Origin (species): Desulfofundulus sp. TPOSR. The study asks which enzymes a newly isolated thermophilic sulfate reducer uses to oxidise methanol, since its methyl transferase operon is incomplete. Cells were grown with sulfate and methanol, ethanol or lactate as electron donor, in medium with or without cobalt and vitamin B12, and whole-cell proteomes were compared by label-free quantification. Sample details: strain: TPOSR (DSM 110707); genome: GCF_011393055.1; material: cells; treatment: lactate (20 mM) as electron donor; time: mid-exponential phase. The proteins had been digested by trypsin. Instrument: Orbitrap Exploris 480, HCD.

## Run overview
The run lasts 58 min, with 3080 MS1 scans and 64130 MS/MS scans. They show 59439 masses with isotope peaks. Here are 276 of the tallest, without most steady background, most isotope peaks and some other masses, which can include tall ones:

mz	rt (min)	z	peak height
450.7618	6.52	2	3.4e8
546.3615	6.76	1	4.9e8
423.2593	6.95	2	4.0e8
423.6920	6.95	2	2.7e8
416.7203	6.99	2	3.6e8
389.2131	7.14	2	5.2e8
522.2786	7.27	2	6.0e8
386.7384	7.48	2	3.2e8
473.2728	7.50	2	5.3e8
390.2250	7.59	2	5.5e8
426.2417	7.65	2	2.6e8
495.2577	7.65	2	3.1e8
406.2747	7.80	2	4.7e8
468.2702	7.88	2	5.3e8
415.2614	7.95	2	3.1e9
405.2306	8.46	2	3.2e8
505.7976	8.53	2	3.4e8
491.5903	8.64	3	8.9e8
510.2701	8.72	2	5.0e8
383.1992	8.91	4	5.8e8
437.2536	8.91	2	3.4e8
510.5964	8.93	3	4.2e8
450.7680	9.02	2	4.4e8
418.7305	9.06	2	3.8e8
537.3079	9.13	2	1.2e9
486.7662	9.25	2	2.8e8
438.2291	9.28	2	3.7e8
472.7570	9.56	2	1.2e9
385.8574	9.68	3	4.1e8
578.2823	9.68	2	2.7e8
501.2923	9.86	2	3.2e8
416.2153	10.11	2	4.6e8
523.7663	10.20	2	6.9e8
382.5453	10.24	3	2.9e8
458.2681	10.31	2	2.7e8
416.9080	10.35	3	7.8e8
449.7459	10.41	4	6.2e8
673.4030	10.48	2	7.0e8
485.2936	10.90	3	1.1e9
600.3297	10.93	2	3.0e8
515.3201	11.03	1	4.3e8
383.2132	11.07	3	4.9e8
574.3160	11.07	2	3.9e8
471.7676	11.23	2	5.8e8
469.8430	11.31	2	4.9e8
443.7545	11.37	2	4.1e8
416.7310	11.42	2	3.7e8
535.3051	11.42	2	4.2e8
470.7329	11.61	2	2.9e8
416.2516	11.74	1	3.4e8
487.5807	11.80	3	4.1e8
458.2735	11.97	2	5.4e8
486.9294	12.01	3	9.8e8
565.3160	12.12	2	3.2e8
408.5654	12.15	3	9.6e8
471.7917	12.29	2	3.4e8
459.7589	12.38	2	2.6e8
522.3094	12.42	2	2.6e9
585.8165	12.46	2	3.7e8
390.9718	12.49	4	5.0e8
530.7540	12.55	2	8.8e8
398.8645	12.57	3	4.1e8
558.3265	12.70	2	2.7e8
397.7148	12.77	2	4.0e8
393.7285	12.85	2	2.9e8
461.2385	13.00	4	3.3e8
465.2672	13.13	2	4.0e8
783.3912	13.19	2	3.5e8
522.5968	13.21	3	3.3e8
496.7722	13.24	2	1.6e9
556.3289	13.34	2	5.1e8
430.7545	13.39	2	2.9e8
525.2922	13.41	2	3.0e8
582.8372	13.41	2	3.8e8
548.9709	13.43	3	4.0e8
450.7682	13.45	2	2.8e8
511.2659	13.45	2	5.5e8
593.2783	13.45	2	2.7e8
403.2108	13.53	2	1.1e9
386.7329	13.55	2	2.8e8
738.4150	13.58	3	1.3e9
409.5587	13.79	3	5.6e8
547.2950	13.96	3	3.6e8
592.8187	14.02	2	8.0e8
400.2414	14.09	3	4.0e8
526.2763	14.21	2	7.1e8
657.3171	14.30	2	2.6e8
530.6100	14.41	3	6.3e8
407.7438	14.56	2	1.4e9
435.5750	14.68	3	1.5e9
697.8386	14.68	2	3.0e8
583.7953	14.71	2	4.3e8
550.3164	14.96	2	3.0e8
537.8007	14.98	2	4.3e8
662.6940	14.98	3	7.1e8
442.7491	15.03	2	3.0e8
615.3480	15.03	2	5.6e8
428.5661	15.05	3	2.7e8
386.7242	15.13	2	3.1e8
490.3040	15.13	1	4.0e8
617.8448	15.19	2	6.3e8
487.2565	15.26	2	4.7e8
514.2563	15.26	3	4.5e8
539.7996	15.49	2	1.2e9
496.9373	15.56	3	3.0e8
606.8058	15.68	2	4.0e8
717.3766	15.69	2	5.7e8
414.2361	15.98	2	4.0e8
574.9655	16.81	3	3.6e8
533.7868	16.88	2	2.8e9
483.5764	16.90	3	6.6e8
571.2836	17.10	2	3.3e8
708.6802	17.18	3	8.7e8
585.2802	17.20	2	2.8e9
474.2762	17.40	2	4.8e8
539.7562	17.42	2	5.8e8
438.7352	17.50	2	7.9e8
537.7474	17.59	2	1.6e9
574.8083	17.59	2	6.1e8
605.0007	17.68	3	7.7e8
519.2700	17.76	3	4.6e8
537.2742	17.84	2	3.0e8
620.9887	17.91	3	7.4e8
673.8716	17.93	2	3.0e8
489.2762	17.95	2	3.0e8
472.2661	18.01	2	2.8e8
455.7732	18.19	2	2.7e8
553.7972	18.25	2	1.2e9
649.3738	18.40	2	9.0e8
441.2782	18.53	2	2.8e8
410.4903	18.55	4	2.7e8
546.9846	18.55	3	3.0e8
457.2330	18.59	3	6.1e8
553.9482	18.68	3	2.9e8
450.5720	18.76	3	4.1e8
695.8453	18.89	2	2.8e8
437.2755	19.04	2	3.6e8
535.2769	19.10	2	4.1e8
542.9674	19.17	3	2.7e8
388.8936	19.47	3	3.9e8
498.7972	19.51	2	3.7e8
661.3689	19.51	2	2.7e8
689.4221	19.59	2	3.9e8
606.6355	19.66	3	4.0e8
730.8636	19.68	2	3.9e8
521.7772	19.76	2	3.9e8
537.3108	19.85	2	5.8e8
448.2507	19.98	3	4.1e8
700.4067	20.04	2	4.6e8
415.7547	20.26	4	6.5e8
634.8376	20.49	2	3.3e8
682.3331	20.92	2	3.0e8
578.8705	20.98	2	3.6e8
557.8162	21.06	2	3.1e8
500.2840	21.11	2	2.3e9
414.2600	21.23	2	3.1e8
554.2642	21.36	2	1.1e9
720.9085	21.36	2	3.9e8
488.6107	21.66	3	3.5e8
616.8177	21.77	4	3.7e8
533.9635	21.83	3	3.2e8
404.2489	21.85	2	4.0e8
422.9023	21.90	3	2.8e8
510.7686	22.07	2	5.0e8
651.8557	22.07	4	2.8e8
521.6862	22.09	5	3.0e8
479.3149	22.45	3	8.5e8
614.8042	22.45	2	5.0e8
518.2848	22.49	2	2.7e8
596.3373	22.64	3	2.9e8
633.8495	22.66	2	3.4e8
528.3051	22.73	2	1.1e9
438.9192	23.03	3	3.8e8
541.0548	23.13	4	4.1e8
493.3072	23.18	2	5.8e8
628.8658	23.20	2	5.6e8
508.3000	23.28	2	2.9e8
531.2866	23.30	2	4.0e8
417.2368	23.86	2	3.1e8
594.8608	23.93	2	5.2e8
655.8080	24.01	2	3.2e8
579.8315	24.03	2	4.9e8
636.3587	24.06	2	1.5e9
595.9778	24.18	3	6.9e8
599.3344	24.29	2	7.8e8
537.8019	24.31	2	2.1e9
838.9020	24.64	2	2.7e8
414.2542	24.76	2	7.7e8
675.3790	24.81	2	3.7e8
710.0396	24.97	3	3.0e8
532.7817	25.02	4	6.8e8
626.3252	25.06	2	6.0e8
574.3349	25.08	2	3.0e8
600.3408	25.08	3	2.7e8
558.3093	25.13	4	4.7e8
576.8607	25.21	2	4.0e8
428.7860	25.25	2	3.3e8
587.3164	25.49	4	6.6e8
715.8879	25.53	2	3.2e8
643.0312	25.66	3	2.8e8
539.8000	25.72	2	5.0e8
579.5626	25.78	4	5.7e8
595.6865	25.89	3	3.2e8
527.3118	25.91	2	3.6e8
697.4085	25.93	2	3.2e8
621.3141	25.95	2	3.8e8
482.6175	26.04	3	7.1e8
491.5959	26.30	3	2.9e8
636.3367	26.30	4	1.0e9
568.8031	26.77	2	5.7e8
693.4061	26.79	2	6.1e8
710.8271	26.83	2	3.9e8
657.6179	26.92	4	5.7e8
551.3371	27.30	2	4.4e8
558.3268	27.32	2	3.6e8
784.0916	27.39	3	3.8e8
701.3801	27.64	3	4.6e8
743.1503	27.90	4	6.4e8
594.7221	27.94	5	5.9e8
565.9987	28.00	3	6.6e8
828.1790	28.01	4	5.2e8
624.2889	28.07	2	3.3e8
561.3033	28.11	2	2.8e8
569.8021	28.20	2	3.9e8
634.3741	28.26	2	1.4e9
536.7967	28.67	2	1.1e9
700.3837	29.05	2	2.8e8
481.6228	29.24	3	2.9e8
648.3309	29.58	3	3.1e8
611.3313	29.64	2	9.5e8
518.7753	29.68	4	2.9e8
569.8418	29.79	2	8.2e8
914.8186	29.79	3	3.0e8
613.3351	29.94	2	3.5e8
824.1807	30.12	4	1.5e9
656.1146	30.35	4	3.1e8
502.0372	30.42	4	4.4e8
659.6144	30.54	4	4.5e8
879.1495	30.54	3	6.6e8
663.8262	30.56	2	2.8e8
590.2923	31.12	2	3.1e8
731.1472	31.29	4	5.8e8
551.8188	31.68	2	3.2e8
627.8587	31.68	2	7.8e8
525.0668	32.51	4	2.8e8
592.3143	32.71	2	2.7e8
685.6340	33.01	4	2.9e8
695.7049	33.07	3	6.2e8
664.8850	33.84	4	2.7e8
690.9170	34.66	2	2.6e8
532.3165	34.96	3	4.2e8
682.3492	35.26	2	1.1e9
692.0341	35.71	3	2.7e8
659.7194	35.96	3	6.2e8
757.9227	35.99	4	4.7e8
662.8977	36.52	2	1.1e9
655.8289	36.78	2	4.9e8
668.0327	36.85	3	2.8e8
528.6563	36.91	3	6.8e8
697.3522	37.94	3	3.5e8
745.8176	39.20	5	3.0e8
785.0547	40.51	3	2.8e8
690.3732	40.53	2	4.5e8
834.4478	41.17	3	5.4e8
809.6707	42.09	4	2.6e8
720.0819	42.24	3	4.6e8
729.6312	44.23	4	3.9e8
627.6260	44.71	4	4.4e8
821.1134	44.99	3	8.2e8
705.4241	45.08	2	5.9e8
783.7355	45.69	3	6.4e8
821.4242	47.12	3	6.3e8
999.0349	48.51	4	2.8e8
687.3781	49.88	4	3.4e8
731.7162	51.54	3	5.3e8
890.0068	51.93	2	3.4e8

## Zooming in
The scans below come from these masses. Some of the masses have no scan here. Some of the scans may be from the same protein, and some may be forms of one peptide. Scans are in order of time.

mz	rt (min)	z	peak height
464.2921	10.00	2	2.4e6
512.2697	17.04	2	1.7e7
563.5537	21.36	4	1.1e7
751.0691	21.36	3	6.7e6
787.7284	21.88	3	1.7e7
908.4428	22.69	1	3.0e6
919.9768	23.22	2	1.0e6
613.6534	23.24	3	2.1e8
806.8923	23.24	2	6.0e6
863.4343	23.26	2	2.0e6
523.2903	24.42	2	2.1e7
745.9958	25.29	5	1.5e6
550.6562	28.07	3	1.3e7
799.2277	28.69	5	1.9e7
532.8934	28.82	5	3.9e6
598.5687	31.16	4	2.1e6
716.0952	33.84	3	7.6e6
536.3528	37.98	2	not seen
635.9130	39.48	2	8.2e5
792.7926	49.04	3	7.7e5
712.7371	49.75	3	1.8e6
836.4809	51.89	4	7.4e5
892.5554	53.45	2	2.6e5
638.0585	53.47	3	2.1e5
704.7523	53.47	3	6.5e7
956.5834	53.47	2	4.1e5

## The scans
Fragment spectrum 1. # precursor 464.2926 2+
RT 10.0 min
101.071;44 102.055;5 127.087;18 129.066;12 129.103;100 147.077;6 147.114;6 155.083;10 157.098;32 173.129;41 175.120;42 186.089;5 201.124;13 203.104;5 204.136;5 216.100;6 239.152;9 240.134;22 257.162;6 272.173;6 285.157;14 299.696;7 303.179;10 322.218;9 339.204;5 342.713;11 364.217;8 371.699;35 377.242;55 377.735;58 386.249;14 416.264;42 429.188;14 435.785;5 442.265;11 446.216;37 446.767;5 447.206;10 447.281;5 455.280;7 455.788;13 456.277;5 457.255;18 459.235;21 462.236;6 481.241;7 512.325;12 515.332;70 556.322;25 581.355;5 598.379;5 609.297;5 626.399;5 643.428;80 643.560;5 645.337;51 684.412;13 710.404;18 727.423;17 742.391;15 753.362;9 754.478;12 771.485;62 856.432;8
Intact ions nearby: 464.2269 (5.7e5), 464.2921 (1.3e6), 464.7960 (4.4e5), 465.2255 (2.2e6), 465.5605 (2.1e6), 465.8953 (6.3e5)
Proposed sequence: GVQKVLQR
Confidence in the match: 99%
Runners-up: none close
Protein: ATP synthase subunit beta (atpD, A0A1M6HP77, Desulfofundulus thermosubterraneus)
Explained peaks:
m/z 175.120: y1
m/z 303.179: y2
m/z 416.264: y3
m/z 515.332: y4
m/z 643.428: y5
m/z 322.218: y5^2
m/z 771.485: y6
m/z 386.249: y6^2
m/z 435.785: y7^2
m/z 157.098: b2
m/z 285.157: b3
m/z 512.325: b5
m/z 626.399: y5-NH3
m/z 377.735: y6-NH3^2
m/z 129.103: a2
m/z 257.162: a3
m/z 101.071: Q immonium

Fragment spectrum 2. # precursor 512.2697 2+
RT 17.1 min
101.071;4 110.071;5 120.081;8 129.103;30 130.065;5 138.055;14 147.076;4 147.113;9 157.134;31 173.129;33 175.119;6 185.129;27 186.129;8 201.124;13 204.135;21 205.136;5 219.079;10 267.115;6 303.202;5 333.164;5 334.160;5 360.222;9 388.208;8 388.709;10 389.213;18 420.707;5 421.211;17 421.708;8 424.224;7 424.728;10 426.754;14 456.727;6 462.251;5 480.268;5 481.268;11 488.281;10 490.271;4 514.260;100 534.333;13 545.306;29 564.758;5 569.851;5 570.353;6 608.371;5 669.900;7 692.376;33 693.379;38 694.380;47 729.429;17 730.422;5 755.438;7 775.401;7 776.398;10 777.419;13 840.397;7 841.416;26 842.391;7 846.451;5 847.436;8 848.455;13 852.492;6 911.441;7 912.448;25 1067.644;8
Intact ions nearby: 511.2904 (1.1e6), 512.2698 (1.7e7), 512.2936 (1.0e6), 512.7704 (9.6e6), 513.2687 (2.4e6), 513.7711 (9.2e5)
Proposed sequence: IAM[Oxidation]FGGAGVGK
Confidence in the match: 99%
Runners-up: none close
Protein: ATP synthase subunit beta (atpD, A0A1M6HP77, Desulfofundulus thermosubterraneus)
Explained peaks:
m/z 147.113: y1
m/z 204.135: y2
m/z 303.202: y3
m/z 360.222: y4
m/z 488.281: y6
m/z 545.306: y7
m/z 692.376: y8
m/z 185.129: b2
m/z 129.103: y1-H2O
m/z 846.451: y10-CH4SO
m/z 157.134: a2
m/z 480.268: precursor-CH4SO^2
m/z 120.081: F immonium

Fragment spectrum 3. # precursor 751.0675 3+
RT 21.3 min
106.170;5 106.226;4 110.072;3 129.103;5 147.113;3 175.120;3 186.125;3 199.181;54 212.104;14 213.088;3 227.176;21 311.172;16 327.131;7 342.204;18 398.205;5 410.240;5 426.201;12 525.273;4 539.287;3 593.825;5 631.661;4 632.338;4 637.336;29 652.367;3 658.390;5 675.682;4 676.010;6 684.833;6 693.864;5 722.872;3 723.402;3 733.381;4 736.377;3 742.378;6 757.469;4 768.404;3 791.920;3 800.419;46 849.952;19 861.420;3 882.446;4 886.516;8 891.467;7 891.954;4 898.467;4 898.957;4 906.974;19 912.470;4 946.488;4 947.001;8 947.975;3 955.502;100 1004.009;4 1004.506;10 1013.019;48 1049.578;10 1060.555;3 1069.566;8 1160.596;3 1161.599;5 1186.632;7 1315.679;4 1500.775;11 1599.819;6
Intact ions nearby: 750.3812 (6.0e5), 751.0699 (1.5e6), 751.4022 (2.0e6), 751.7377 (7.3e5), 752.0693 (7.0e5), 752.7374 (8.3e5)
Proposed sequence: ILDPNVVGQEHYEVARGVQK
Confidence in the match: 99%
Runners-up: none close
Protein: ATP synthase subunit beta (atpD, A0A1M6HP77, Desulfofundulus thermosubterraneus)
Explained peaks:
m/z 147.113: y1
m/z 757.469: y7
m/z 886.516: y8
m/z 1049.578: y9
m/z 1186.632: y10
m/z 593.825: y10^2
m/z 1315.679: y11
m/z 1500.775: y13
m/z 1599.819: y14
m/z 800.419: y14^2
m/z 849.952: y15^2
m/z 906.974: y16^2
m/z 955.502: y17^2
m/z 637.336: y17^3
m/z 1013.019: y18^2
m/z 675.682: y18^3
m/z 1069.566: y19^2
m/z 227.176: b2
m/z 342.204: b3
m/z 652.367: b6
m/z 129.103: y1-H2O
m/z 742.378: y13-NH3^2
m/z 898.467: y16-NH3^2
m/z 946.488: y17-H2O^2
m/z 947.001: y17-NH3^2
m/z 1004.009: y18-H2O^2
m/z 1004.506: y18-NH3^2
m/z 1060.555: y19-H2O^2
m/z 199.181: a2
m/z 212.104: internal-PN
m/z 213.088: internal-DP
m/z 311.172: internal-PNV
m/z 327.131: internal-DPN
m/z 410.240: internal-PNVV
m/z 426.201: internal-DPNV
m/z 110.072: H immonium
m/z 676.010: y18^3+i

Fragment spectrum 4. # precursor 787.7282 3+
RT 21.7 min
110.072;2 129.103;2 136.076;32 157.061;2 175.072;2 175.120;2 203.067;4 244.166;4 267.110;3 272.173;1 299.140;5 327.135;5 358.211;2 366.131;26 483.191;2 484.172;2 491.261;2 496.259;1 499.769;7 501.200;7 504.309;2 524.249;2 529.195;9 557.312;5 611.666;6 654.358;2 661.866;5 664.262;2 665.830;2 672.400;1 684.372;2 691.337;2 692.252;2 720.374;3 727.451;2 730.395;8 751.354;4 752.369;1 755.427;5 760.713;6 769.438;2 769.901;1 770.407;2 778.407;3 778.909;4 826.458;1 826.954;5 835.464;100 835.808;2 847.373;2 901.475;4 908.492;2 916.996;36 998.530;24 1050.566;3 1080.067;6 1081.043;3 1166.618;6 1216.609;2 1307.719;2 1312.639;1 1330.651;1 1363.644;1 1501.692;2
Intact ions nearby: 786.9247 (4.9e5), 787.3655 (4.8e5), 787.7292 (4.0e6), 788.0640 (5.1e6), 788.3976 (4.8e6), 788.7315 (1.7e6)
Proposed sequence: no confident match

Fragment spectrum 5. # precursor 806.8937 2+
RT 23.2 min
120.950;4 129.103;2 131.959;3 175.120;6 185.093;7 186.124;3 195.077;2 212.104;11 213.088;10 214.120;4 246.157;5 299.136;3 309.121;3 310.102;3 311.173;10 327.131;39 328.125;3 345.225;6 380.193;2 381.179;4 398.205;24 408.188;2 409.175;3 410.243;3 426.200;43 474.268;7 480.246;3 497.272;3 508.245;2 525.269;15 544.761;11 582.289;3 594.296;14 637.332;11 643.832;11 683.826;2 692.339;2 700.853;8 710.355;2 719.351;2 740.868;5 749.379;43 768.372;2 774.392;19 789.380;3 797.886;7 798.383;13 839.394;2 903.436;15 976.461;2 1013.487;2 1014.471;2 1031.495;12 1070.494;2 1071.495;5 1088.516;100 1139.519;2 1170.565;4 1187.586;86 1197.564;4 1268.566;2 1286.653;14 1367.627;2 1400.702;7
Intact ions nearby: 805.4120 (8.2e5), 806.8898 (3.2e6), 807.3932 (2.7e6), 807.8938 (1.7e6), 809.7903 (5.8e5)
Proposed sequence: DPNVVGQEHYEVAR
Confidence in the match: 99%
Runners-up: none close
Protein: ATP synthase subunit beta (atpD, A0A1M6HP77, Desulfofundulus thermosubterraneus)
Explained peaks:
m/z 175.120: y1
m/z 246.157: y2
m/z 345.225: y3
m/z 474.268: y4
m/z 637.332: y5
m/z 774.392: y6
m/z 903.436: y7
m/z 1031.495: y8
m/z 1088.516: y9
m/z 544.761: y9^2
m/z 1187.586: y10
m/z 594.296: y10^2
m/z 1286.653: y11
m/z 643.832: y11^2
m/z 1400.702: y12
m/z 700.853: y12^2
m/z 749.379: y13^2
m/z 213.088: b2
m/z 327.131: b3
m/z 426.200: b4
m/z 525.269: b5
m/z 582.289: b6
m/z 710.355: b7
m/z 839.394: b8
m/z 976.461: b9
m/z 1139.519: b10
m/z 1268.566: b11
m/z 1367.627: b12
m/z 1013.487: y8-H2O
m/z 1014.471: y8-NH3
m/z 1071.495: y9-NH3
m/z 1170.565: y10-NH3
m/z 740.868: y13-NH3^2
m/z 195.077: b2-H2O
m/z 309.121: b3-H2O
m/z 310.102: b3-NH3
m/z 408.188: b4-H2O
m/z 409.175: b4-NH3
m/z 508.245: b5-NH3
m/z 692.339: b7-H2O
m/z 185.093: a2
m/z 299.136: a3
m/z 398.205: a4
m/z 497.272: a5
m/z 797.886: precursor-H2O^2
m/z 798.383: precursor-NH3^2
m/z 186.124: internal-NV-CO
m/z 212.104: internal-PN
m/z 214.120: internal-NV
m/z 311.173: internal-PNV
m/z 410.243: internal-PNVV

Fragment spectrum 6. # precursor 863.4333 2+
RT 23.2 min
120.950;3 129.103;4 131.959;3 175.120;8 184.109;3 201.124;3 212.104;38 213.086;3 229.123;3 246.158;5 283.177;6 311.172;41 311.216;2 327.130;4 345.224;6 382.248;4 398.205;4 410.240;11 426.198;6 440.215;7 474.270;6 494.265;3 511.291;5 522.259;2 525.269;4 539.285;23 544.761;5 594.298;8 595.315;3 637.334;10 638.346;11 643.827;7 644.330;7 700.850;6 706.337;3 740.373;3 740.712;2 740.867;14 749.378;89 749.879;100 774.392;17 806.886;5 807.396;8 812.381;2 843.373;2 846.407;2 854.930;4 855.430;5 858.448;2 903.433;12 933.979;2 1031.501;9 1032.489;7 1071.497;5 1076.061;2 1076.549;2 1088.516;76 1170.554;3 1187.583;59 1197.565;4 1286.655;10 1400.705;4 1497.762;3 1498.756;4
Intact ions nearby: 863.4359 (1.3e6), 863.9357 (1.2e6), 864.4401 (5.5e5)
Compared with scan 5, this peptide measures about 113.08 Da heavier. The two peak together, so the shorter may have broken off the longer in the ion source. Shared peaks include that scan's y9^2, y10, y10^2, y11, y11^2, y12, y12^2 and y13^2. Shifted by that mass: that scan's b3 to 440.215 (b4 here), b4 to 539.285 (b5 here), b5 to 638.346 (b6 here).
Proposed sequence: LDPNVVGQEHYEVAR
Confidence in the match: 99%
Runners-up: none close
Protein: ATP synthase subunit beta (atpD, A0A1M6HP77, Desulfofundulus thermosubterraneus)
Explained peaks:
m/z 175.120: y1
m/z 246.158: y2
m/z 345.224: y3
m/z 474.270: y4
m/z 637.334: y5
m/z 774.392: y6
m/z 903.433: y7
m/z 1031.501: y8
m/z 1088.516: y9
m/z 544.761: y9^2
m/z 1187.583: y10
m/z 594.298: y10^2
m/z 1286.655: y11
m/z 643.827: y11^2
m/z 1400.705: y12
m/z 700.850: y12^2
m/z 1497.762: y13
m/z 749.378: y13^2
m/z 806.886: y14^2
m/z 440.215: b4
m/z 539.285: b5
m/z 638.346: b6
m/z 740.867: b13^2
m/z 1071.497: y9-NH3
m/z 1170.554: y10-NH3
m/z 740.373: y13-H2O^2
m/z 522.259: b5-NH3
m/z 201.124: a2
m/z 511.291: a5
m/z 854.930: precursor-NH3^2
m/z 184.109: internal-PN-CO
m/z 212.104: internal-PN
m/z 213.086: internal-DP
m/z 311.172: internal-PNV
m/z 327.130: internal-DPN
m/z 410.240: internal-PNVV
m/z 426.198: internal-DPNV
m/z 644.330: y11^2+i
m/z 749.879: y13^2+i
m/z 855.430: precursor-NH3^2+i
m/z 1498.756: y13+i

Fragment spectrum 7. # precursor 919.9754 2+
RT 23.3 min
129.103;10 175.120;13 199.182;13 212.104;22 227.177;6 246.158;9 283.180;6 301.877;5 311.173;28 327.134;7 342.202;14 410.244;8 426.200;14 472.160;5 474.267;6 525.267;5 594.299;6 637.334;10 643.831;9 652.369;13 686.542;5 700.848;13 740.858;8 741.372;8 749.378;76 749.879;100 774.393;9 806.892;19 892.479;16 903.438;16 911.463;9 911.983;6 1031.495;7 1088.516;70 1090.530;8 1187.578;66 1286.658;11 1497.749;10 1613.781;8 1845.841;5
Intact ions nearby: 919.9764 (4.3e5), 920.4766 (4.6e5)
Compared with scan 6, this peptide measures about 113.08 Da heavier. Recurring here: scan 6's y10, y10^2, y11, y11^2, y12^2, y13, y13^2 and y14^2. Moved by the same mass: scan 6's b5 to 652.369 (b6 here).
Proposed sequence: ILDPNVVGQEHYEVAR
Confidence in the match: 99%
Runners-up: none close
Protein: ATP synthase subunit beta (atpD, A0A1M6HP77, Desulfofundulus thermosubterraneus)
Explained peaks:
m/z 175.120: y1
m/z 246.158: y2
m/z 474.267: y4
m/z 637.334: y5
m/z 774.393: y6
m/z 903.438: y7
m/z 1031.495: y8
m/z 1088.516: y9
m/z 1187.578: y10
m/z 594.299: y10^2
m/z 1286.658: y11
m/z 643.831: y11^2
m/z 700.848: y12^2
m/z 1497.749: y13
m/z 749.378: y13^2
m/z 806.892: y14^2
m/z 227.177: b2
m/z 342.202: b3
m/z 652.369: b6
m/z 740.858: y13-NH3^2
m/z 199.182: a2
m/z 911.463: precursor-NH3^2
m/z 212.104: internal-PN
m/z 311.173: internal-PNV
m/z 327.134: internal-DPN
m/z 410.244: internal-PNVV
m/z 426.200: internal-DPNV
m/z 749.879: y13^2+i

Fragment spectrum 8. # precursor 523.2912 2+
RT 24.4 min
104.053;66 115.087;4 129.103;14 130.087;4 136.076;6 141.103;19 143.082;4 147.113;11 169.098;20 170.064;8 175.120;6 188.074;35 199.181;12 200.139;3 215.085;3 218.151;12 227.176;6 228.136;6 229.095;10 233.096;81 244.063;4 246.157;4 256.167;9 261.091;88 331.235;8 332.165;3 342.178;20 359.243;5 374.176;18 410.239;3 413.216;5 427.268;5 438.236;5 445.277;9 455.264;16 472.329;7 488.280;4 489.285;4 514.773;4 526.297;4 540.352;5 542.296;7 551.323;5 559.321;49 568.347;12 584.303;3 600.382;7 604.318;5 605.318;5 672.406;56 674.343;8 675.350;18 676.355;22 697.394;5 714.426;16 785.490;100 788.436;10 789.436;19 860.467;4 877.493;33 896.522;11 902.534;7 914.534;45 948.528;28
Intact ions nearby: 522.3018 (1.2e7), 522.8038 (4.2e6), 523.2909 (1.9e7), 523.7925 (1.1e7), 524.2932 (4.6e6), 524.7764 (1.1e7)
Proposed sequence: MELINNIAK
Confidence in the match: 99%
Runners-up: none close
Protein: ATP synthase subunit beta (atpD, A0A1M6HP77, Desulfofundulus thermosubterraneus)
Explained peaks:
m/z 147.113: y1
m/z 218.151: y2
m/z 331.235: y3
m/z 445.277: y4
m/z 559.321: y5
m/z 672.406: y6
m/z 785.490: y7
m/z 914.534: y8
m/z 261.091: b2
m/z 374.176: b3
m/z 129.103: y1-H2O
m/z 130.087: y1-NH3
m/z 200.139: y2-H2O
m/z 427.268: y4-H2O
m/z 542.296: y5-NH3
m/z 896.522: y8-H2O
m/z 233.096: a2
m/z 514.773: precursor-NH3^2
m/z 199.181: internal-LI-CO
m/z 227.176: internal-LI
m/z 228.136: internal-IN
m/z 229.095: internal-NN
m/z 342.178: internal-INN
m/z 413.216: internal-NNIA
m/z 455.264: internal-LINN
m/z 104.053: M immonium

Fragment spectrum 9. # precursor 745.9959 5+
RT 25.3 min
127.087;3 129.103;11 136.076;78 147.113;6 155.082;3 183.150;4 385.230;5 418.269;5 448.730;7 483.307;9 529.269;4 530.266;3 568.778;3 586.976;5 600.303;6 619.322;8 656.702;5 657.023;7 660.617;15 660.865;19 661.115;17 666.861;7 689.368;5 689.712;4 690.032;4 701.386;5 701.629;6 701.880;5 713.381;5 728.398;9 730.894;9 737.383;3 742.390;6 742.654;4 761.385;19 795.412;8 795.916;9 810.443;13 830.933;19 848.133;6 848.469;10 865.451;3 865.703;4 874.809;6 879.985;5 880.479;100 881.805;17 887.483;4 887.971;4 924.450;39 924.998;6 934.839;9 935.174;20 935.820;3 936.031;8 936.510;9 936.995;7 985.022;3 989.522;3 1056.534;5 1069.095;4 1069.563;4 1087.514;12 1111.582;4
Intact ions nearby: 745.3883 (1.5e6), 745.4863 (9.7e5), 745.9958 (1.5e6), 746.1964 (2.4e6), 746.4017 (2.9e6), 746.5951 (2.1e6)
Proposed sequence: GP[Oxidation]IKSDFYYPIHRPAPPLAEQSTRAEQLETGLK
Confidence in the match: 30%
Runners-up: none close
Protein: ATP synthase subunit beta (atpD, A0A1M6HP77, Desulfofundulus thermosubterraneus), if the peptide is right
Explained peaks:
m/z 147.113: y1
m/z 418.269: y4
m/z 666.861: y12^2
m/z 730.894: y13^2
m/z 795.412: y14^2
m/z 830.933: y15^2
m/z 887.483: y16^2
m/z 810.443: y22^3
m/z 848.133: y23^3
m/z 880.479: y24^3
m/z 934.839: y25^3
m/z 761.385: b7
m/z 924.450: b8
m/z 1087.514: b9
m/z 795.916: b13^2
m/z 586.976: b15^3
m/z 619.322: b16^3
m/z 689.368: b18^3
m/z 129.103: y1-H2O
m/z 742.390: precursor-H2O^5
m/z 136.076: Y immonium
m/z 848.469: y23^3+i
m/z 935.174: y25^3+i

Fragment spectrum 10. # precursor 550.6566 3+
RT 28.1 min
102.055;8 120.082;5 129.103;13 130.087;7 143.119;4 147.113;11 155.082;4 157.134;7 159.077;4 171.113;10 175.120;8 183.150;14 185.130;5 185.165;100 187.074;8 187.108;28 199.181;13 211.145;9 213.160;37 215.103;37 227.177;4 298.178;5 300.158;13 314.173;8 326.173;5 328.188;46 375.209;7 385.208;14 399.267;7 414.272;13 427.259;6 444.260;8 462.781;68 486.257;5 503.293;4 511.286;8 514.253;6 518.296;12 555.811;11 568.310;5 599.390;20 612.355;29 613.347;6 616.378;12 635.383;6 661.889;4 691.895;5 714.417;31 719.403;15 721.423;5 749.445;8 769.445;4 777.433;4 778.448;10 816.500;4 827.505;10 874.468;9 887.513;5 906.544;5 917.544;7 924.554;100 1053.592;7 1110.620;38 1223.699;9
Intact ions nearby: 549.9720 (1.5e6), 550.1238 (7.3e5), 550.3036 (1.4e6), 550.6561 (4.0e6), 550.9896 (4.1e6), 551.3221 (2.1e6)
Proposed sequence: LVDVLGEPIDGKGPIK
Confidence in the match: 99%
Runners-up: none close
Protein: ATP synthase subunit beta (atpD, A0A1M6HP77, Desulfofundulus thermosubterraneus)
Explained peaks:
m/z 147.113: y1
m/z 414.272: y4
m/z 599.390: y6
m/z 714.417: y7
m/z 827.505: y8
m/z 924.554: y9
m/z 462.781: y9^2
m/z 1053.592: y10
m/z 1110.620: y11
m/z 555.811: y11^2
m/z 1223.699: y12
m/z 612.355: y12^2
m/z 661.889: y13^2
m/z 719.403: y14^2
m/z 213.160: b2
m/z 328.188: b3
m/z 427.259: b4
m/z 129.103: y1-H2O
m/z 130.087: y1-NH3
m/z 906.544: y9-H2O
m/z 518.296: y10-H2O^2
m/z 185.165: a2
m/z 143.119: internal-LG-CO
m/z 155.082: internal-GP
m/z 159.077: internal-GE-CO
m/z 171.113: internal-LG
m/z 183.150: internal-PI-CO
m/z 187.074: internal-GE
m/z 187.108: internal-VD-CO
m/z 211.145: internal-PI
m/z 215.103: internal-VD
m/z 300.158: internal-LGE
m/z 314.173: internal-VDV
m/z 326.173: internal-PID
m/z 385.208: internal-DVLG
m/z 511.286: internal-PIDGK
m/z 568.310: internal-PIDGKG
m/z 102.055: E immonium

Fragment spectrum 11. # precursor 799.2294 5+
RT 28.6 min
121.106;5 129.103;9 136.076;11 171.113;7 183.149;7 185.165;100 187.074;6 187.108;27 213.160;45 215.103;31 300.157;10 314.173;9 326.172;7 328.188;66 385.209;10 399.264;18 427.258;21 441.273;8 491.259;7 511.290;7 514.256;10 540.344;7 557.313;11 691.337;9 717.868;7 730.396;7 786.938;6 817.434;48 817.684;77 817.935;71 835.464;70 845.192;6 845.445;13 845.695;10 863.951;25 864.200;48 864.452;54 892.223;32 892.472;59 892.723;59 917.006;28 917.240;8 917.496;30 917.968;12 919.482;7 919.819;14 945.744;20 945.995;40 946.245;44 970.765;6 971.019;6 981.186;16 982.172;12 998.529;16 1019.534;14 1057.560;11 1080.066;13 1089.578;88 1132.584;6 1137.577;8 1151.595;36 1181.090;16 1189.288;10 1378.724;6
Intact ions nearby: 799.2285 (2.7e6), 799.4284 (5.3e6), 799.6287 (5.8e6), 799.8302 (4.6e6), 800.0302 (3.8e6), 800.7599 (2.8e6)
Proposed sequence: no confident match

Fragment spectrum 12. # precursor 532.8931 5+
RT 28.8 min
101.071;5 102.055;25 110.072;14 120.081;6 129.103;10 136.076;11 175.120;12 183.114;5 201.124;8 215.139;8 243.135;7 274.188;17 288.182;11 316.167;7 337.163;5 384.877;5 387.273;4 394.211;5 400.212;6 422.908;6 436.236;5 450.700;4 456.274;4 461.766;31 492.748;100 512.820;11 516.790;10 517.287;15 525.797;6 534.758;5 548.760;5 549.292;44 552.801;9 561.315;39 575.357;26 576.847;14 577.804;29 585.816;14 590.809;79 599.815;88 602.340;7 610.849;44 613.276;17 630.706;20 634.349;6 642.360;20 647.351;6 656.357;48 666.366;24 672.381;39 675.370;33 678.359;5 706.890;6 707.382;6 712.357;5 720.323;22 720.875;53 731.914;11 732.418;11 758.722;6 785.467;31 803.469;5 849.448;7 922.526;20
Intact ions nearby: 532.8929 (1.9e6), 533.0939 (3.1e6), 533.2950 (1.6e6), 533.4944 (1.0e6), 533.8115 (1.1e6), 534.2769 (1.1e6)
Proposed sequence: IRREGQEDLTLEVAQHLGNNIVR
Confidence in the match: 99%
Runners-up: none close
Protein: ATP synthase subunit beta (atpD, A0A1M6HP77, Desulfofundulus thermosubterraneus)
Explained peaks:
m/z 175.120: y1
m/z 274.188: y2
m/z 387.273: y3
m/z 672.381: y6
m/z 785.467: y7
m/z 922.526: y8
m/z 461.766: y8^2
m/z 525.797: y9^2
m/z 561.315: y10^2
m/z 610.849: y11^2
m/z 675.370: y12^2
m/z 731.914: y13^2
m/z 492.748: b8^2
m/z 549.292: b9^2
m/z 599.815: b10^2
m/z 400.212: b10^3
m/z 656.357: b11^2
m/z 720.875: b12^2
m/z 758.722: b20^3
m/z 517.287: y9-NH3^2
m/z 552.801: y10-NH3^2
m/z 602.340: y11-NH3^2
m/z 666.366: y12-H2O^2
m/z 590.809: b10-H2O^2
m/z 647.351: b11-H2O^2
m/z 215.139: internal-LT
m/z 243.135: internal-LE
m/z 337.163: internal-AQH
m/z 101.071: Q immonium
m/z 102.055: E immonium
m/z 110.072: H immonium
m/z 732.418: y13^2+i

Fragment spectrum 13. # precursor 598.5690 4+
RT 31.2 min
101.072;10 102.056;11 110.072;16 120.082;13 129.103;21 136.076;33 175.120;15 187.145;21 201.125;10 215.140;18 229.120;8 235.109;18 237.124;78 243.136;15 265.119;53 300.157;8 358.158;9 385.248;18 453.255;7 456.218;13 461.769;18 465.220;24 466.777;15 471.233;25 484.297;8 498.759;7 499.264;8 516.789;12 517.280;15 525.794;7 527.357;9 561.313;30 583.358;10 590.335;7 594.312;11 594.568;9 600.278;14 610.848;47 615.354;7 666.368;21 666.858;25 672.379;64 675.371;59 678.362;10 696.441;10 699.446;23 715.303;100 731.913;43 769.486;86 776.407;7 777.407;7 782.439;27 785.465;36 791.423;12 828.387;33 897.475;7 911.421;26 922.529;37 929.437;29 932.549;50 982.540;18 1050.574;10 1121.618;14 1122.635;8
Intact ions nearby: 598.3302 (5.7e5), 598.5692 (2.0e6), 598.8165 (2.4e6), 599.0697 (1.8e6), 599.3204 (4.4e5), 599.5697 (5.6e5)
Against scan 12, this peptide measures about 269.18 Da lighter. The peaks in common include that scan's y7, y8, y8^2, y9^2, y10^2, y11^2, y12^2 and y13^2. Shifted by that mass, divided by the ion's charge: scan 12's b8^2 to 358.158 (b6^2 here), b10^2 to 465.220 (b8^2 here).
Proposed sequence: REGQEDLTLEVAQHLGNNIVR
Confidence in the match: 99%
Runners-up: none close
Protein: ATP synthase subunit beta (atpD, A0A1M6HP77, Desulfofundulus thermosubterraneus)
Explained peaks:
m/z 175.120: y1
m/z 615.354: y5
m/z 672.379: y6
m/z 785.465: y7
m/z 922.529: y8
m/z 461.769: y8^2
m/z 1050.574: y9
m/z 525.794: y9^2
m/z 1121.618: y10
m/z 561.313: y10^2
m/z 610.848: y11^2
m/z 675.371: y12^2
m/z 731.913: y13^2
m/z 782.439: y14^2
m/z 471.233: b4
m/z 600.278: b5
m/z 715.303: b6
m/z 358.158: b6^2
m/z 828.387: b7
m/z 929.437: b8
m/z 465.220: b8^2
m/z 453.255: y8-NH3^2
m/z 517.280: y9-NH3^2
m/z 666.368: y12-H2O^2
m/z 666.858: y12-NH3^2
m/z 911.421: b8-H2O
m/z 456.218: b8-H2O^2
m/z 594.312: precursor-NH3^4
m/z 187.145: internal-LT-CO
m/z 201.125: internal-DL-CO
m/z 215.140: internal-LT
m/z 229.120: internal-DL
m/z 243.136: internal-LE
m/z 300.157: internal-EVA
m/z 101.072: Q immonium
m/z 102.056: E immonium
m/z 110.072: H immonium
m/z 594.568: precursor-NH3^4+i

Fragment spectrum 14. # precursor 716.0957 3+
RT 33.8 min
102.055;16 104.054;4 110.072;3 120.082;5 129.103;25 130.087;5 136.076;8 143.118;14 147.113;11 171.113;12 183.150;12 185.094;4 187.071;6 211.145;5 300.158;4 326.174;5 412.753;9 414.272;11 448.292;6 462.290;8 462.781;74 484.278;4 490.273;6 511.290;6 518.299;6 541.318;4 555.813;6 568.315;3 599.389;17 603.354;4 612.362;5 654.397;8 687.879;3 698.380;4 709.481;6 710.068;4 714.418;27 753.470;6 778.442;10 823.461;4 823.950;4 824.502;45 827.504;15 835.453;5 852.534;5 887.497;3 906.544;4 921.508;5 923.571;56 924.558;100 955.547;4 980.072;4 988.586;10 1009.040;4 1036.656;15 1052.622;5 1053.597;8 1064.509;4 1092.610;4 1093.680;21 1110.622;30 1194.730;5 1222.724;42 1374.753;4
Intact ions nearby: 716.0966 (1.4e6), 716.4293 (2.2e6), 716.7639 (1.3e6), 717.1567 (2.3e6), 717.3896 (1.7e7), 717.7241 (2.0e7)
Compared with scan 10, the neutral mass is about 496.32 Da heavier. Recurring here: that scan's y7, y8, y9, y9^2, y10, y11, y11^2 and y12^2. Moved by the same mass: that scan's b2 to 709.481 (b7 here), b3 to 824.502 (b8 here), b4 to 923.571 (b9 here).
Proposed sequence: AVLGRLVDVLGEPIDGKGPIK
Confidence in the match: 99%
Runners-up: none close
Protein: ATP synthase subunit beta (atpD, A0A1M6HP77, Desulfofundulus thermosubterraneus)
Explained peaks:
m/z 147.113: y1
m/z 414.272: y4
m/z 599.389: y6
m/z 714.418: y7
m/z 827.504: y8
m/z 924.558: y9
m/z 462.781: y9^2
m/z 1053.597: y10
m/z 1110.622: y11
m/z 555.813: y11^2
m/z 612.362: y12^2
m/z 988.586: y19^2
m/z 171.113: b2
m/z 709.481: b7
m/z 824.502: b8
m/z 412.753: b8^2
m/z 923.571: b9
m/z 462.290: b9^2
m/z 1036.656: b10
m/z 1093.680: b11
m/z 1222.724: b12
m/z 129.103: y1-H2O
m/z 130.087: y1-NH3
m/z 518.299: y10-H2O^2
m/z 1092.610: y11-H2O
m/z 980.072: y19-NH3^2
m/z 906.544: b9-NH3
m/z 603.354: b12-NH3^2
m/z 143.118: a2
m/z 1194.730: a12
m/z 183.150: internal-PI-CO
m/z 187.071: internal-GE
m/z 211.145: internal-PI
m/z 300.158: internal-LGE
m/z 326.174: internal-PID
m/z 511.290: internal-PIDGK
m/z 568.315: internal-PIDGKG
m/z 102.055: E immonium

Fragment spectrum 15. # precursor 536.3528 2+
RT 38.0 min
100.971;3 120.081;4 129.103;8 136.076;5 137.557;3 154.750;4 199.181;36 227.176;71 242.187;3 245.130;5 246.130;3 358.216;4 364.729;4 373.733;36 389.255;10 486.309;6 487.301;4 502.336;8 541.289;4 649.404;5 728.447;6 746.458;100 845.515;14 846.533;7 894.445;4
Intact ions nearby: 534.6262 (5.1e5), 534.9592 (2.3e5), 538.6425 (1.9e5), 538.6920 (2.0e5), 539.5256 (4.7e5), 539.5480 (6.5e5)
Proposed sequence: LLVPFLKGGK
Confidence in the match: 99%
Runners-up: none close
Protein: ATP synthase subunit beta (atpD, A0A1M6HP77, Desulfofundulus thermosubterraneus)
Explained peaks:
m/z 389.255: y4
m/z 502.336: y5
m/z 649.404: y6
m/z 746.458: y7
m/z 373.733: y7^2
m/z 227.176: b2
m/z 129.103: y1-H2O
m/z 199.181: a2
m/z 242.187: internal-LK
m/z 245.130: internal-PF
m/z 358.216: internal-PFL
m/z 486.309: internal-PFLK
m/z 120.081: F immonium

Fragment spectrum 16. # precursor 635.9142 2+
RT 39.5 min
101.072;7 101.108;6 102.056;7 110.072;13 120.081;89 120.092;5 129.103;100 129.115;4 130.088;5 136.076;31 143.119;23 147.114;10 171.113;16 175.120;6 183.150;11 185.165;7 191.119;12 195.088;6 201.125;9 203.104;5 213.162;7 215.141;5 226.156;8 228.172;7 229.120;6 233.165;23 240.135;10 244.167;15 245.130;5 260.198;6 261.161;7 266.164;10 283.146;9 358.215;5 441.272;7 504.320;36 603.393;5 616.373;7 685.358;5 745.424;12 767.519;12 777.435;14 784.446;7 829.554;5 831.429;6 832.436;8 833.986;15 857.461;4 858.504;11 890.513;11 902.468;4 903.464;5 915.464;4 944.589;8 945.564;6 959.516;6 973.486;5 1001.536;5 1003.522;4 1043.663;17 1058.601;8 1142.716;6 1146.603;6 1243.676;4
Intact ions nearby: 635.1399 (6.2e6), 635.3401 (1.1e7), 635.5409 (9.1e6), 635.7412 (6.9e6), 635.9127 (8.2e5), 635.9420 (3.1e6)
Proposed sequence: KVVDLLVPFLK
Confidence in the match: 99%
Runners-up: none close
Protein: ATP synthase subunit beta (atpD, A0A1M6HP77, Desulfofundulus thermosubterraneus)
Explained peaks:
m/z 147.114: y1
m/z 260.198: y2
m/z 504.320: y4
m/z 603.393: y5
m/z 829.554: y7
m/z 944.589: y8
m/z 1043.663: y9
m/z 1142.716: y10
m/z 228.172: b2
m/z 129.103: y1-H2O
m/z 130.088: y1-NH3
m/z 101.108: a1
m/z 358.215: internal-PFL
m/z 441.272: internal-VDLL
m/z 120.081: F immonium

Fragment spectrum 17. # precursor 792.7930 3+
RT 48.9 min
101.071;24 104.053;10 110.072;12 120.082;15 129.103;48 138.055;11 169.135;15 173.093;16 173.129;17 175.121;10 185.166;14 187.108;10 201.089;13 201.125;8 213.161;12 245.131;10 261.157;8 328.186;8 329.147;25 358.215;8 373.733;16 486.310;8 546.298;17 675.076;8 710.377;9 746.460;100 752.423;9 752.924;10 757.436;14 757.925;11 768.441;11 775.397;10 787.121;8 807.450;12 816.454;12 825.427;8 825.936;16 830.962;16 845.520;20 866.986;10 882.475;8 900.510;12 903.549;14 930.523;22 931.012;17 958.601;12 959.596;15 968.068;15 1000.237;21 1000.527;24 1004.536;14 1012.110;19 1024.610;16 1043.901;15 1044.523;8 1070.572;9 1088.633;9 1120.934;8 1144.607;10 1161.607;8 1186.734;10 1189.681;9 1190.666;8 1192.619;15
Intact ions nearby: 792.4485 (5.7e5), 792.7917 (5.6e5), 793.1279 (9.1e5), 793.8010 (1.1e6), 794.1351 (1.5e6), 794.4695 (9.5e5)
Proposed sequence: AEQLETGLKVVDLLVPFLKGGK, carrying a sodium ion in place of a proton (+21.982 Da) at an undetermined site
Confidence in the match: 40%
Runners-up: none close
Protein: ATP synthase subunit beta (atpD, A0A1M6HP77, Desulfofundulus thermosubterraneus), if the peptide is right
Explained peaks:
m/z 261.157: y3
m/z 746.460: y7
m/z 373.733: y7^2
m/z 845.520: y8
m/z 958.601: y9
m/z 1186.734: y11
m/z 968.068: y18^2
m/z 1024.610: y19^2
m/z 1088.633: y20^2
m/z 201.089: b2
m/z 329.147: b3
m/z 546.298: b10^2
m/z 129.103: y1-H2O
m/z 187.108: y2-NH3
m/z 807.450: b15-NH3^2
m/z 173.093: a2
m/z 787.121: precursor-NH3^3
m/z 328.186: internal-VDL
m/z 358.215: internal-PFL
m/z 486.310: internal-PFLK
m/z 101.071: Q immonium
m/z 120.082: F immonium

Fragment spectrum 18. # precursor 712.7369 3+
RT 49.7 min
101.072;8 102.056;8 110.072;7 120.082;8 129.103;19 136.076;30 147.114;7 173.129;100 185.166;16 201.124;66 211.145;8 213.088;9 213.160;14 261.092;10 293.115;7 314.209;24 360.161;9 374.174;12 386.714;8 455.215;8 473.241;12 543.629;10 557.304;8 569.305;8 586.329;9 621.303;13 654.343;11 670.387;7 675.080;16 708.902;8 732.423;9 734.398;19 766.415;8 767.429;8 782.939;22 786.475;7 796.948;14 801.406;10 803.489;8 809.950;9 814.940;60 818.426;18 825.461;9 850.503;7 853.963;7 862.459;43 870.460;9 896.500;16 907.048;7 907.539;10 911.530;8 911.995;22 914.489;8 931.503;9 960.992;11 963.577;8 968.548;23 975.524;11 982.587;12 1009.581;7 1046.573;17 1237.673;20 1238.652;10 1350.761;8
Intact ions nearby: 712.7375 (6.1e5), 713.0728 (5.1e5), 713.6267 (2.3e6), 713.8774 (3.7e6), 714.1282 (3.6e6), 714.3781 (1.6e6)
Proposed sequence: TVIVMELINNIAKQHGGISV
Confidence in the match: 99%
Runners-up: none close
Protein: ATP synthase subunit beta (atpD, A0A1M6HP77, Desulfofundulus thermosubterraneus)
Explained peaks:
m/z 569.305: y6
m/z 825.461: y8
m/z 896.500: y9
m/z 1009.581: y10
m/z 1237.673: y12
m/z 1350.761: y13
m/z 732.423: y14^2
m/z 796.948: y15^2
m/z 862.459: y16^2
m/z 911.995: y17^2
m/z 968.548: y18^2
m/z 201.124: b2
m/z 314.209: b3
m/z 853.963: y16-NH3^2
m/z 173.129: a2
m/z 185.166: internal-VI-CO
m/z 213.160: internal-VI
m/z 261.092: internal-ME
m/z 360.161: internal-VME
m/z 374.174: internal-MEL
m/z 473.241: internal-IVME
m/z 101.072: Q immonium
m/z 102.056: E immonium
m/z 110.072: H immonium

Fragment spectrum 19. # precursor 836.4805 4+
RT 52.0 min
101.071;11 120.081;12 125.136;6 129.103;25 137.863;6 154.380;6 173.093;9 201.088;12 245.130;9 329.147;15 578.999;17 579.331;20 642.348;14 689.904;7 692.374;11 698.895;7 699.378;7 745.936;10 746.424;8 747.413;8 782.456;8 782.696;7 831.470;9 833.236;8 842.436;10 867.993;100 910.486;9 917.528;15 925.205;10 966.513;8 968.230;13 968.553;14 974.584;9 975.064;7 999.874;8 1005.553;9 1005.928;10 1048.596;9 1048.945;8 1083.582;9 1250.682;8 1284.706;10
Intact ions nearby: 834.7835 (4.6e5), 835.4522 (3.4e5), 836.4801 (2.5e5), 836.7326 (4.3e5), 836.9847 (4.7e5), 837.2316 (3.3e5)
Proposed sequence: AEQLETGLKVVDLLVPFLKGGKIAMFGGAGVGK
Confidence in the match: 90%
Runners-up: none close
Protein: ATP synthase subunit beta (atpD, A0A1M6HP77, Desulfofundulus thermosubterraneus)
Explained peaks:
m/z 692.374: y8
m/z 745.936: y16^2
m/z 867.993: y18^2
m/z 578.999: y18^3
m/z 917.528: y19^2
m/z 201.088: b2
m/z 329.147: b3
m/z 842.436: b8
m/z 642.348: b12^2
m/z 698.895: b13^2
m/z 129.103: y1-H2O
m/z 746.424: b14-H2O^2
m/z 975.064: b18-NH3^2
m/z 173.093: a2
m/z 245.130: internal-PF
m/z 101.071: Q immonium
m/z 120.081: F immonium
m/z 579.331: y18^3+i

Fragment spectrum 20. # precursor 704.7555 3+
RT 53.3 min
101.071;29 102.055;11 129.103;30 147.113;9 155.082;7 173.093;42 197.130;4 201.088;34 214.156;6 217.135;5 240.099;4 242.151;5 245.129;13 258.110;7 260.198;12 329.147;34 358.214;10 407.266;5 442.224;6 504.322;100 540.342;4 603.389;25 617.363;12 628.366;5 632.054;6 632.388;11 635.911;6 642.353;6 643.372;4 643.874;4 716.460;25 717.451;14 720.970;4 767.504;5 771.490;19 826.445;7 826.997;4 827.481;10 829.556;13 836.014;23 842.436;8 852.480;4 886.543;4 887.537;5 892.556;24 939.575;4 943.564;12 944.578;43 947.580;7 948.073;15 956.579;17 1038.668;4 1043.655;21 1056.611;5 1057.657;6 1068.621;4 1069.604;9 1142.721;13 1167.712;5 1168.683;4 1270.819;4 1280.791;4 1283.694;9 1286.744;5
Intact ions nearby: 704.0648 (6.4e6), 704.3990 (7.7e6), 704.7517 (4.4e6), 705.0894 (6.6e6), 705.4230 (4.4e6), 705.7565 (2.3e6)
Against scan 16, the neutral mass is about 841.43 Da heavier. Recurring here: scan 16's y1, y2, y4, y5, y7, y8, y9 and y10. Moved by the same mass: that scan's b2 to 1069.604 (b10 here).
Proposed sequence: AEQLETGLKVVDLLVPFLK
Confidence in the match: 99%
Runners-up: none close
Protein: ATP synthase subunit beta (atpD, A0A1M6HP77, Desulfofundulus thermosubterraneus)
Explained peaks:
m/z 147.113: y1
m/z 260.198: y2
m/z 407.266: y3
m/z 504.322: y4
m/z 603.389: y5
m/z 716.460: y6
m/z 829.556: y7
m/z 944.578: y8
m/z 1043.655: y9
m/z 1142.721: y10
m/z 1270.819: y11
m/z 635.911: y11^2
m/z 720.970: y13^2
m/z 771.490: y14^2
m/z 836.014: y15^2
m/z 892.556: y16^2
m/z 956.579: y17^2
m/z 201.088: b2
m/z 329.147: b3
m/z 442.224: b4
m/z 842.436: b8
m/z 1069.604: b10
m/z 1283.694: b12
m/z 642.353: b12^2
m/z 129.103: y1-H2O
m/z 826.997: y15-H2O^2
m/z 947.580: y17-H2O^2
m/z 948.073: y17-NH3^2
m/z 173.093: a2
m/z 197.130: internal-VP
m/z 214.156: internal-QL-CO
m/z 217.135: internal-PF-CO
m/z 240.099: internal-EQ-H2O
m/z 242.151: internal-QL
m/z 245.129: internal-PF
m/z 258.110: internal-EQ
m/z 358.214: internal-PFL
m/z 101.071: Q immonium
m/z 102.055: E immonium

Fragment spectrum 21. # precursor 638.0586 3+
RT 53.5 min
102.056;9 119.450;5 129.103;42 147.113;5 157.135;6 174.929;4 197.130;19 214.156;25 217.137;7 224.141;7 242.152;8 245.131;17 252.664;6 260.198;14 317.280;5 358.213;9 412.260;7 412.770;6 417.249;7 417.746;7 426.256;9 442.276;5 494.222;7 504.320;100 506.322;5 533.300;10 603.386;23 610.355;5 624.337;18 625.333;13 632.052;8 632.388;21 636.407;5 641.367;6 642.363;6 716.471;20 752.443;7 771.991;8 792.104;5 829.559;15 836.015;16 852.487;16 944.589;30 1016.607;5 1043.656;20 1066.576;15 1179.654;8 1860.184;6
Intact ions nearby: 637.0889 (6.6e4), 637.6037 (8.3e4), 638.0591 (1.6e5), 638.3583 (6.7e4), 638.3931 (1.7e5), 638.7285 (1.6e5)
Relative to scan 20, the neutral mass is about 200.09 Da lighter. The two peak together, so the shorter may have broken off the longer in the ion source. Shared peaks include scan 20's y2, y4, y5, y6, y7, y8, y9 and y15^2.
Proposed sequence: QLETGLKVVDLLVPFLK
Confidence in the match: 99%
Runners-up: none close
Protein: ATP synthase subunit beta (atpD, A0A1M6HP77, Desulfofundulus thermosubterraneus)
Explained peaks:
m/z 147.113: y1
m/z 260.198: y2
m/z 504.320: y4
m/z 252.664: y4^2
m/z 603.386: y5
m/z 716.471: y6
m/z 829.559: y7
m/z 944.589: y8
m/z 1043.656: y9
m/z 836.015: y15^2
m/z 242.152: b2
m/z 129.103: y1-H2O
m/z 224.141: b2-H2O
m/z 624.337: b6-H2O
m/z 752.443: b7-H2O
m/z 852.487: b8-NH3
m/z 426.256: b8-H2O^2
m/z 1066.576: b10-NH3
m/z 533.300: b10-H2O^2
m/z 1179.654: b11-NH3
m/z 214.156: a2
m/z 632.052: precursor-H2O^3
m/z 632.388: precursor-NH3^3
m/z 197.130: internal-VP
m/z 217.137: internal-PF-CO
m/z 245.131: internal-PF
m/z 358.213: internal-PFL
m/z 102.056: E immonium

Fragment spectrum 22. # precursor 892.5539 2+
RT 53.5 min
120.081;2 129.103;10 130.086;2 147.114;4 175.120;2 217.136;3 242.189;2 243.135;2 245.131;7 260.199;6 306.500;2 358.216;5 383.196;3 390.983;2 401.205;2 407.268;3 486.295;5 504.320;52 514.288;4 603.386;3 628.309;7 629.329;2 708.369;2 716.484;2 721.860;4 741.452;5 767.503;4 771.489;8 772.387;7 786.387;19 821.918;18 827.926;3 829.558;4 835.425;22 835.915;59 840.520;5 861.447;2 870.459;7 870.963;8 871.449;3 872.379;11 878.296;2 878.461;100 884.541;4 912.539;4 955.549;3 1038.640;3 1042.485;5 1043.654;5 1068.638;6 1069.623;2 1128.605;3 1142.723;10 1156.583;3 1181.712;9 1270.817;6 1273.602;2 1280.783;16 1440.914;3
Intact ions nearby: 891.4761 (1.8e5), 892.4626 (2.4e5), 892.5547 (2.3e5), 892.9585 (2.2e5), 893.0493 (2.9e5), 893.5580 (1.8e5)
Relative to scan 21, the neutral mass is about 128.06 Da lighter. The two peak together, so the shorter may have broken off the longer in the ion source. Shared peaks include that scan's y1, y2, y4, y5, y7 and y9.
Proposed sequence: LETGLKVVDLLVPFLK
Confidence in the match: 99%
Runners-up: none close
Protein: ATP synthase subunit beta (atpD, A0A1M6HP77, Desulfofundulus thermosubterraneus)
Explained peaks:
m/z 147.114: y1
m/z 260.199: y2
m/z 407.268: y3
m/z 504.320: y4
m/z 603.386: y5
m/z 829.558: y7
m/z 1043.654: y9
m/z 1142.723: y10
m/z 1270.817: y11
m/z 1440.914: y13
m/z 771.489: y14^2
m/z 243.135: b2
m/z 401.205: b4
m/z 514.288: b5
m/z 741.452: b7
m/z 840.520: b8
m/z 955.549: b9
m/z 1068.638: b10
m/z 1181.712: b11
m/z 1280.783: b12
m/z 129.103: y1-H2O
m/z 130.086: y1-NH3
m/z 242.189: y2-H2O
m/z 383.196: b4-H2O
m/z 486.295: a5
m/z 358.216: internal-PFL
m/z 120.081: F immonium

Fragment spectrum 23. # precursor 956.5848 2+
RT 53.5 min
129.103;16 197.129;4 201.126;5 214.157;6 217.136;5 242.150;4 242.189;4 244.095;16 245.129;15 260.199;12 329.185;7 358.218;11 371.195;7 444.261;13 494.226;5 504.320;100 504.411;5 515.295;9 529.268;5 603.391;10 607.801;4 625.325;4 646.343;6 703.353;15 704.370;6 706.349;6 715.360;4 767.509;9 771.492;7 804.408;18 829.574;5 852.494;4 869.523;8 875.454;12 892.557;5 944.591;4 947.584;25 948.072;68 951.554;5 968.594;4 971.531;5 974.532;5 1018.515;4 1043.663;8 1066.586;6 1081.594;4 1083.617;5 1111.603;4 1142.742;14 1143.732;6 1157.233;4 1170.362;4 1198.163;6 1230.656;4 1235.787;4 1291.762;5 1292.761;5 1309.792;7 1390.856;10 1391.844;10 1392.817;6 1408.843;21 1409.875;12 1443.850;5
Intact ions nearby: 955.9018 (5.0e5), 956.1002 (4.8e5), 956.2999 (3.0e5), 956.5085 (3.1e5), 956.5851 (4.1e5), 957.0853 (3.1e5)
The same neutral mass as scan 21, at another charge and at about the same time. The peaks in common include that scan's b2, y2, y4, y5, y7, y8 and y9.
Proposed sequence: QLETGLKVVDLLVPFLK
Confidence in the match: 99%
Runners-up: none close
Protein: ATP synthase subunit beta (atpD, A0A1M6HP77, Desulfofundulus thermosubterraneus)
Explained peaks:
m/z 260.199: y2
m/z 504.320: y4
m/z 603.391: y5
m/z 829.574: y7
m/z 944.591: y8
m/z 1043.663: y9
m/z 1142.742: y10
m/z 771.492: y14^2
m/z 892.557: y16^2
m/z 242.150: b2
m/z 371.195: b3
m/z 529.268: b5
m/z 869.523: b8
m/z 968.594: b9
m/z 1083.617: b10
m/z 1309.792: b12
m/z 1408.843: b13
m/z 129.103: y1-H2O
m/z 242.189: y2-H2O
m/z 625.325: b6-NH3
m/z 852.494: b8-NH3
m/z 951.554: b9-NH3
m/z 1066.586: b10-NH3
m/z 1291.762: b12-H2O
m/z 1292.761: b12-NH3
m/z 1390.856: b13-H2O
m/z 1391.844: b13-NH3
m/z 214.157: a2
m/z 947.584: precursor-H2O^2
m/z 948.072: precursor-NH3^2
m/z 197.129: internal-VP
m/z 217.136: internal-PF-CO
m/z 245.129: internal-PF
m/z 358.218: internal-PFL

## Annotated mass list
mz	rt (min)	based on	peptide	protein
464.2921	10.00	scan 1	GVQKVLQR	atpD
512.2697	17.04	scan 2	IAM[Oxidation]FGGAGVGK	atpD
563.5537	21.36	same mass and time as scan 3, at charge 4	ILDPNVVGQEHYEVARGVQK	atpD
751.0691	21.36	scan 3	ILDPNVVGQEHYEVARGVQK	atpD
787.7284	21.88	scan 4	unassigned	-
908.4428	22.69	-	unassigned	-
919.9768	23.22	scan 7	ILDPNVVGQEHYEVAR	atpD
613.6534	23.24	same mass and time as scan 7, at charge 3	ILDPNVVGQEHYEVAR	atpD
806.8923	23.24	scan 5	DPNVVGQEHYEVAR	atpD
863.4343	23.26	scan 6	LDPNVVGQEHYEVAR	atpD
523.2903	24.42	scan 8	MELINNIAK	atpD
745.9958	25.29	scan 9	GP[Oxidation]IKSDFYYPIHRPAPPLAEQSTRAEQLETGLK (only a guess)	atpD, if the peptide is right
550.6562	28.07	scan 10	LVDVLGEPIDGKGPIK	atpD
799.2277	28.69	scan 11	unassigned	-
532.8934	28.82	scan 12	IRREGQEDLTLEVAQHLGNNIVR	atpD
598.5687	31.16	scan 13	REGQEDLTLEVAQHLGNNIVR	atpD
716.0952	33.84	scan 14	AVLGRLVDVLGEPIDGKGPIK	atpD
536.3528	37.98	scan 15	LLVPFLKGGK	atpD
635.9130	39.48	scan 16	KVVDLLVPFLK	atpD
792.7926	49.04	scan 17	AEQLETGLKVVDLLVPFLKGGK with a sodium ion in place of a proton (+21.982 Da); the site is not settled (only a guess)	atpD, if the peptide is right
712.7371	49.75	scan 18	TVIVMELINNIAKQHGGISV	atpD
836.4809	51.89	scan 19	AEQLETGLKVVDLLVPFLKGGKIAMFGGAGVGK	atpD
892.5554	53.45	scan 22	LETGLKVVDLLVPFLK	atpD
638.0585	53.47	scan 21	QLETGLKVVDLLVPFLK	atpD
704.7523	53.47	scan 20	AEQLETGLKVVDLLVPFLK	atpD
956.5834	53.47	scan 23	QLETGLKVVDLLVPFLK	atpD

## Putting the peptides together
- Scans 1, 2, 3, 5, 6, 7, 8, 10, 12, 13, 14, 15, 16, 18, 19, 20, 21, 22 and 23: 18 peptides of ATP synthase subunit beta (atpD, A0A1M6HP77, Desulfofundulus thermosubterraneus). These scans cover residues 32-54, 84-104, 125-177 and 346-369 of its 467 residues. Scans 9 and 17 may belong here too.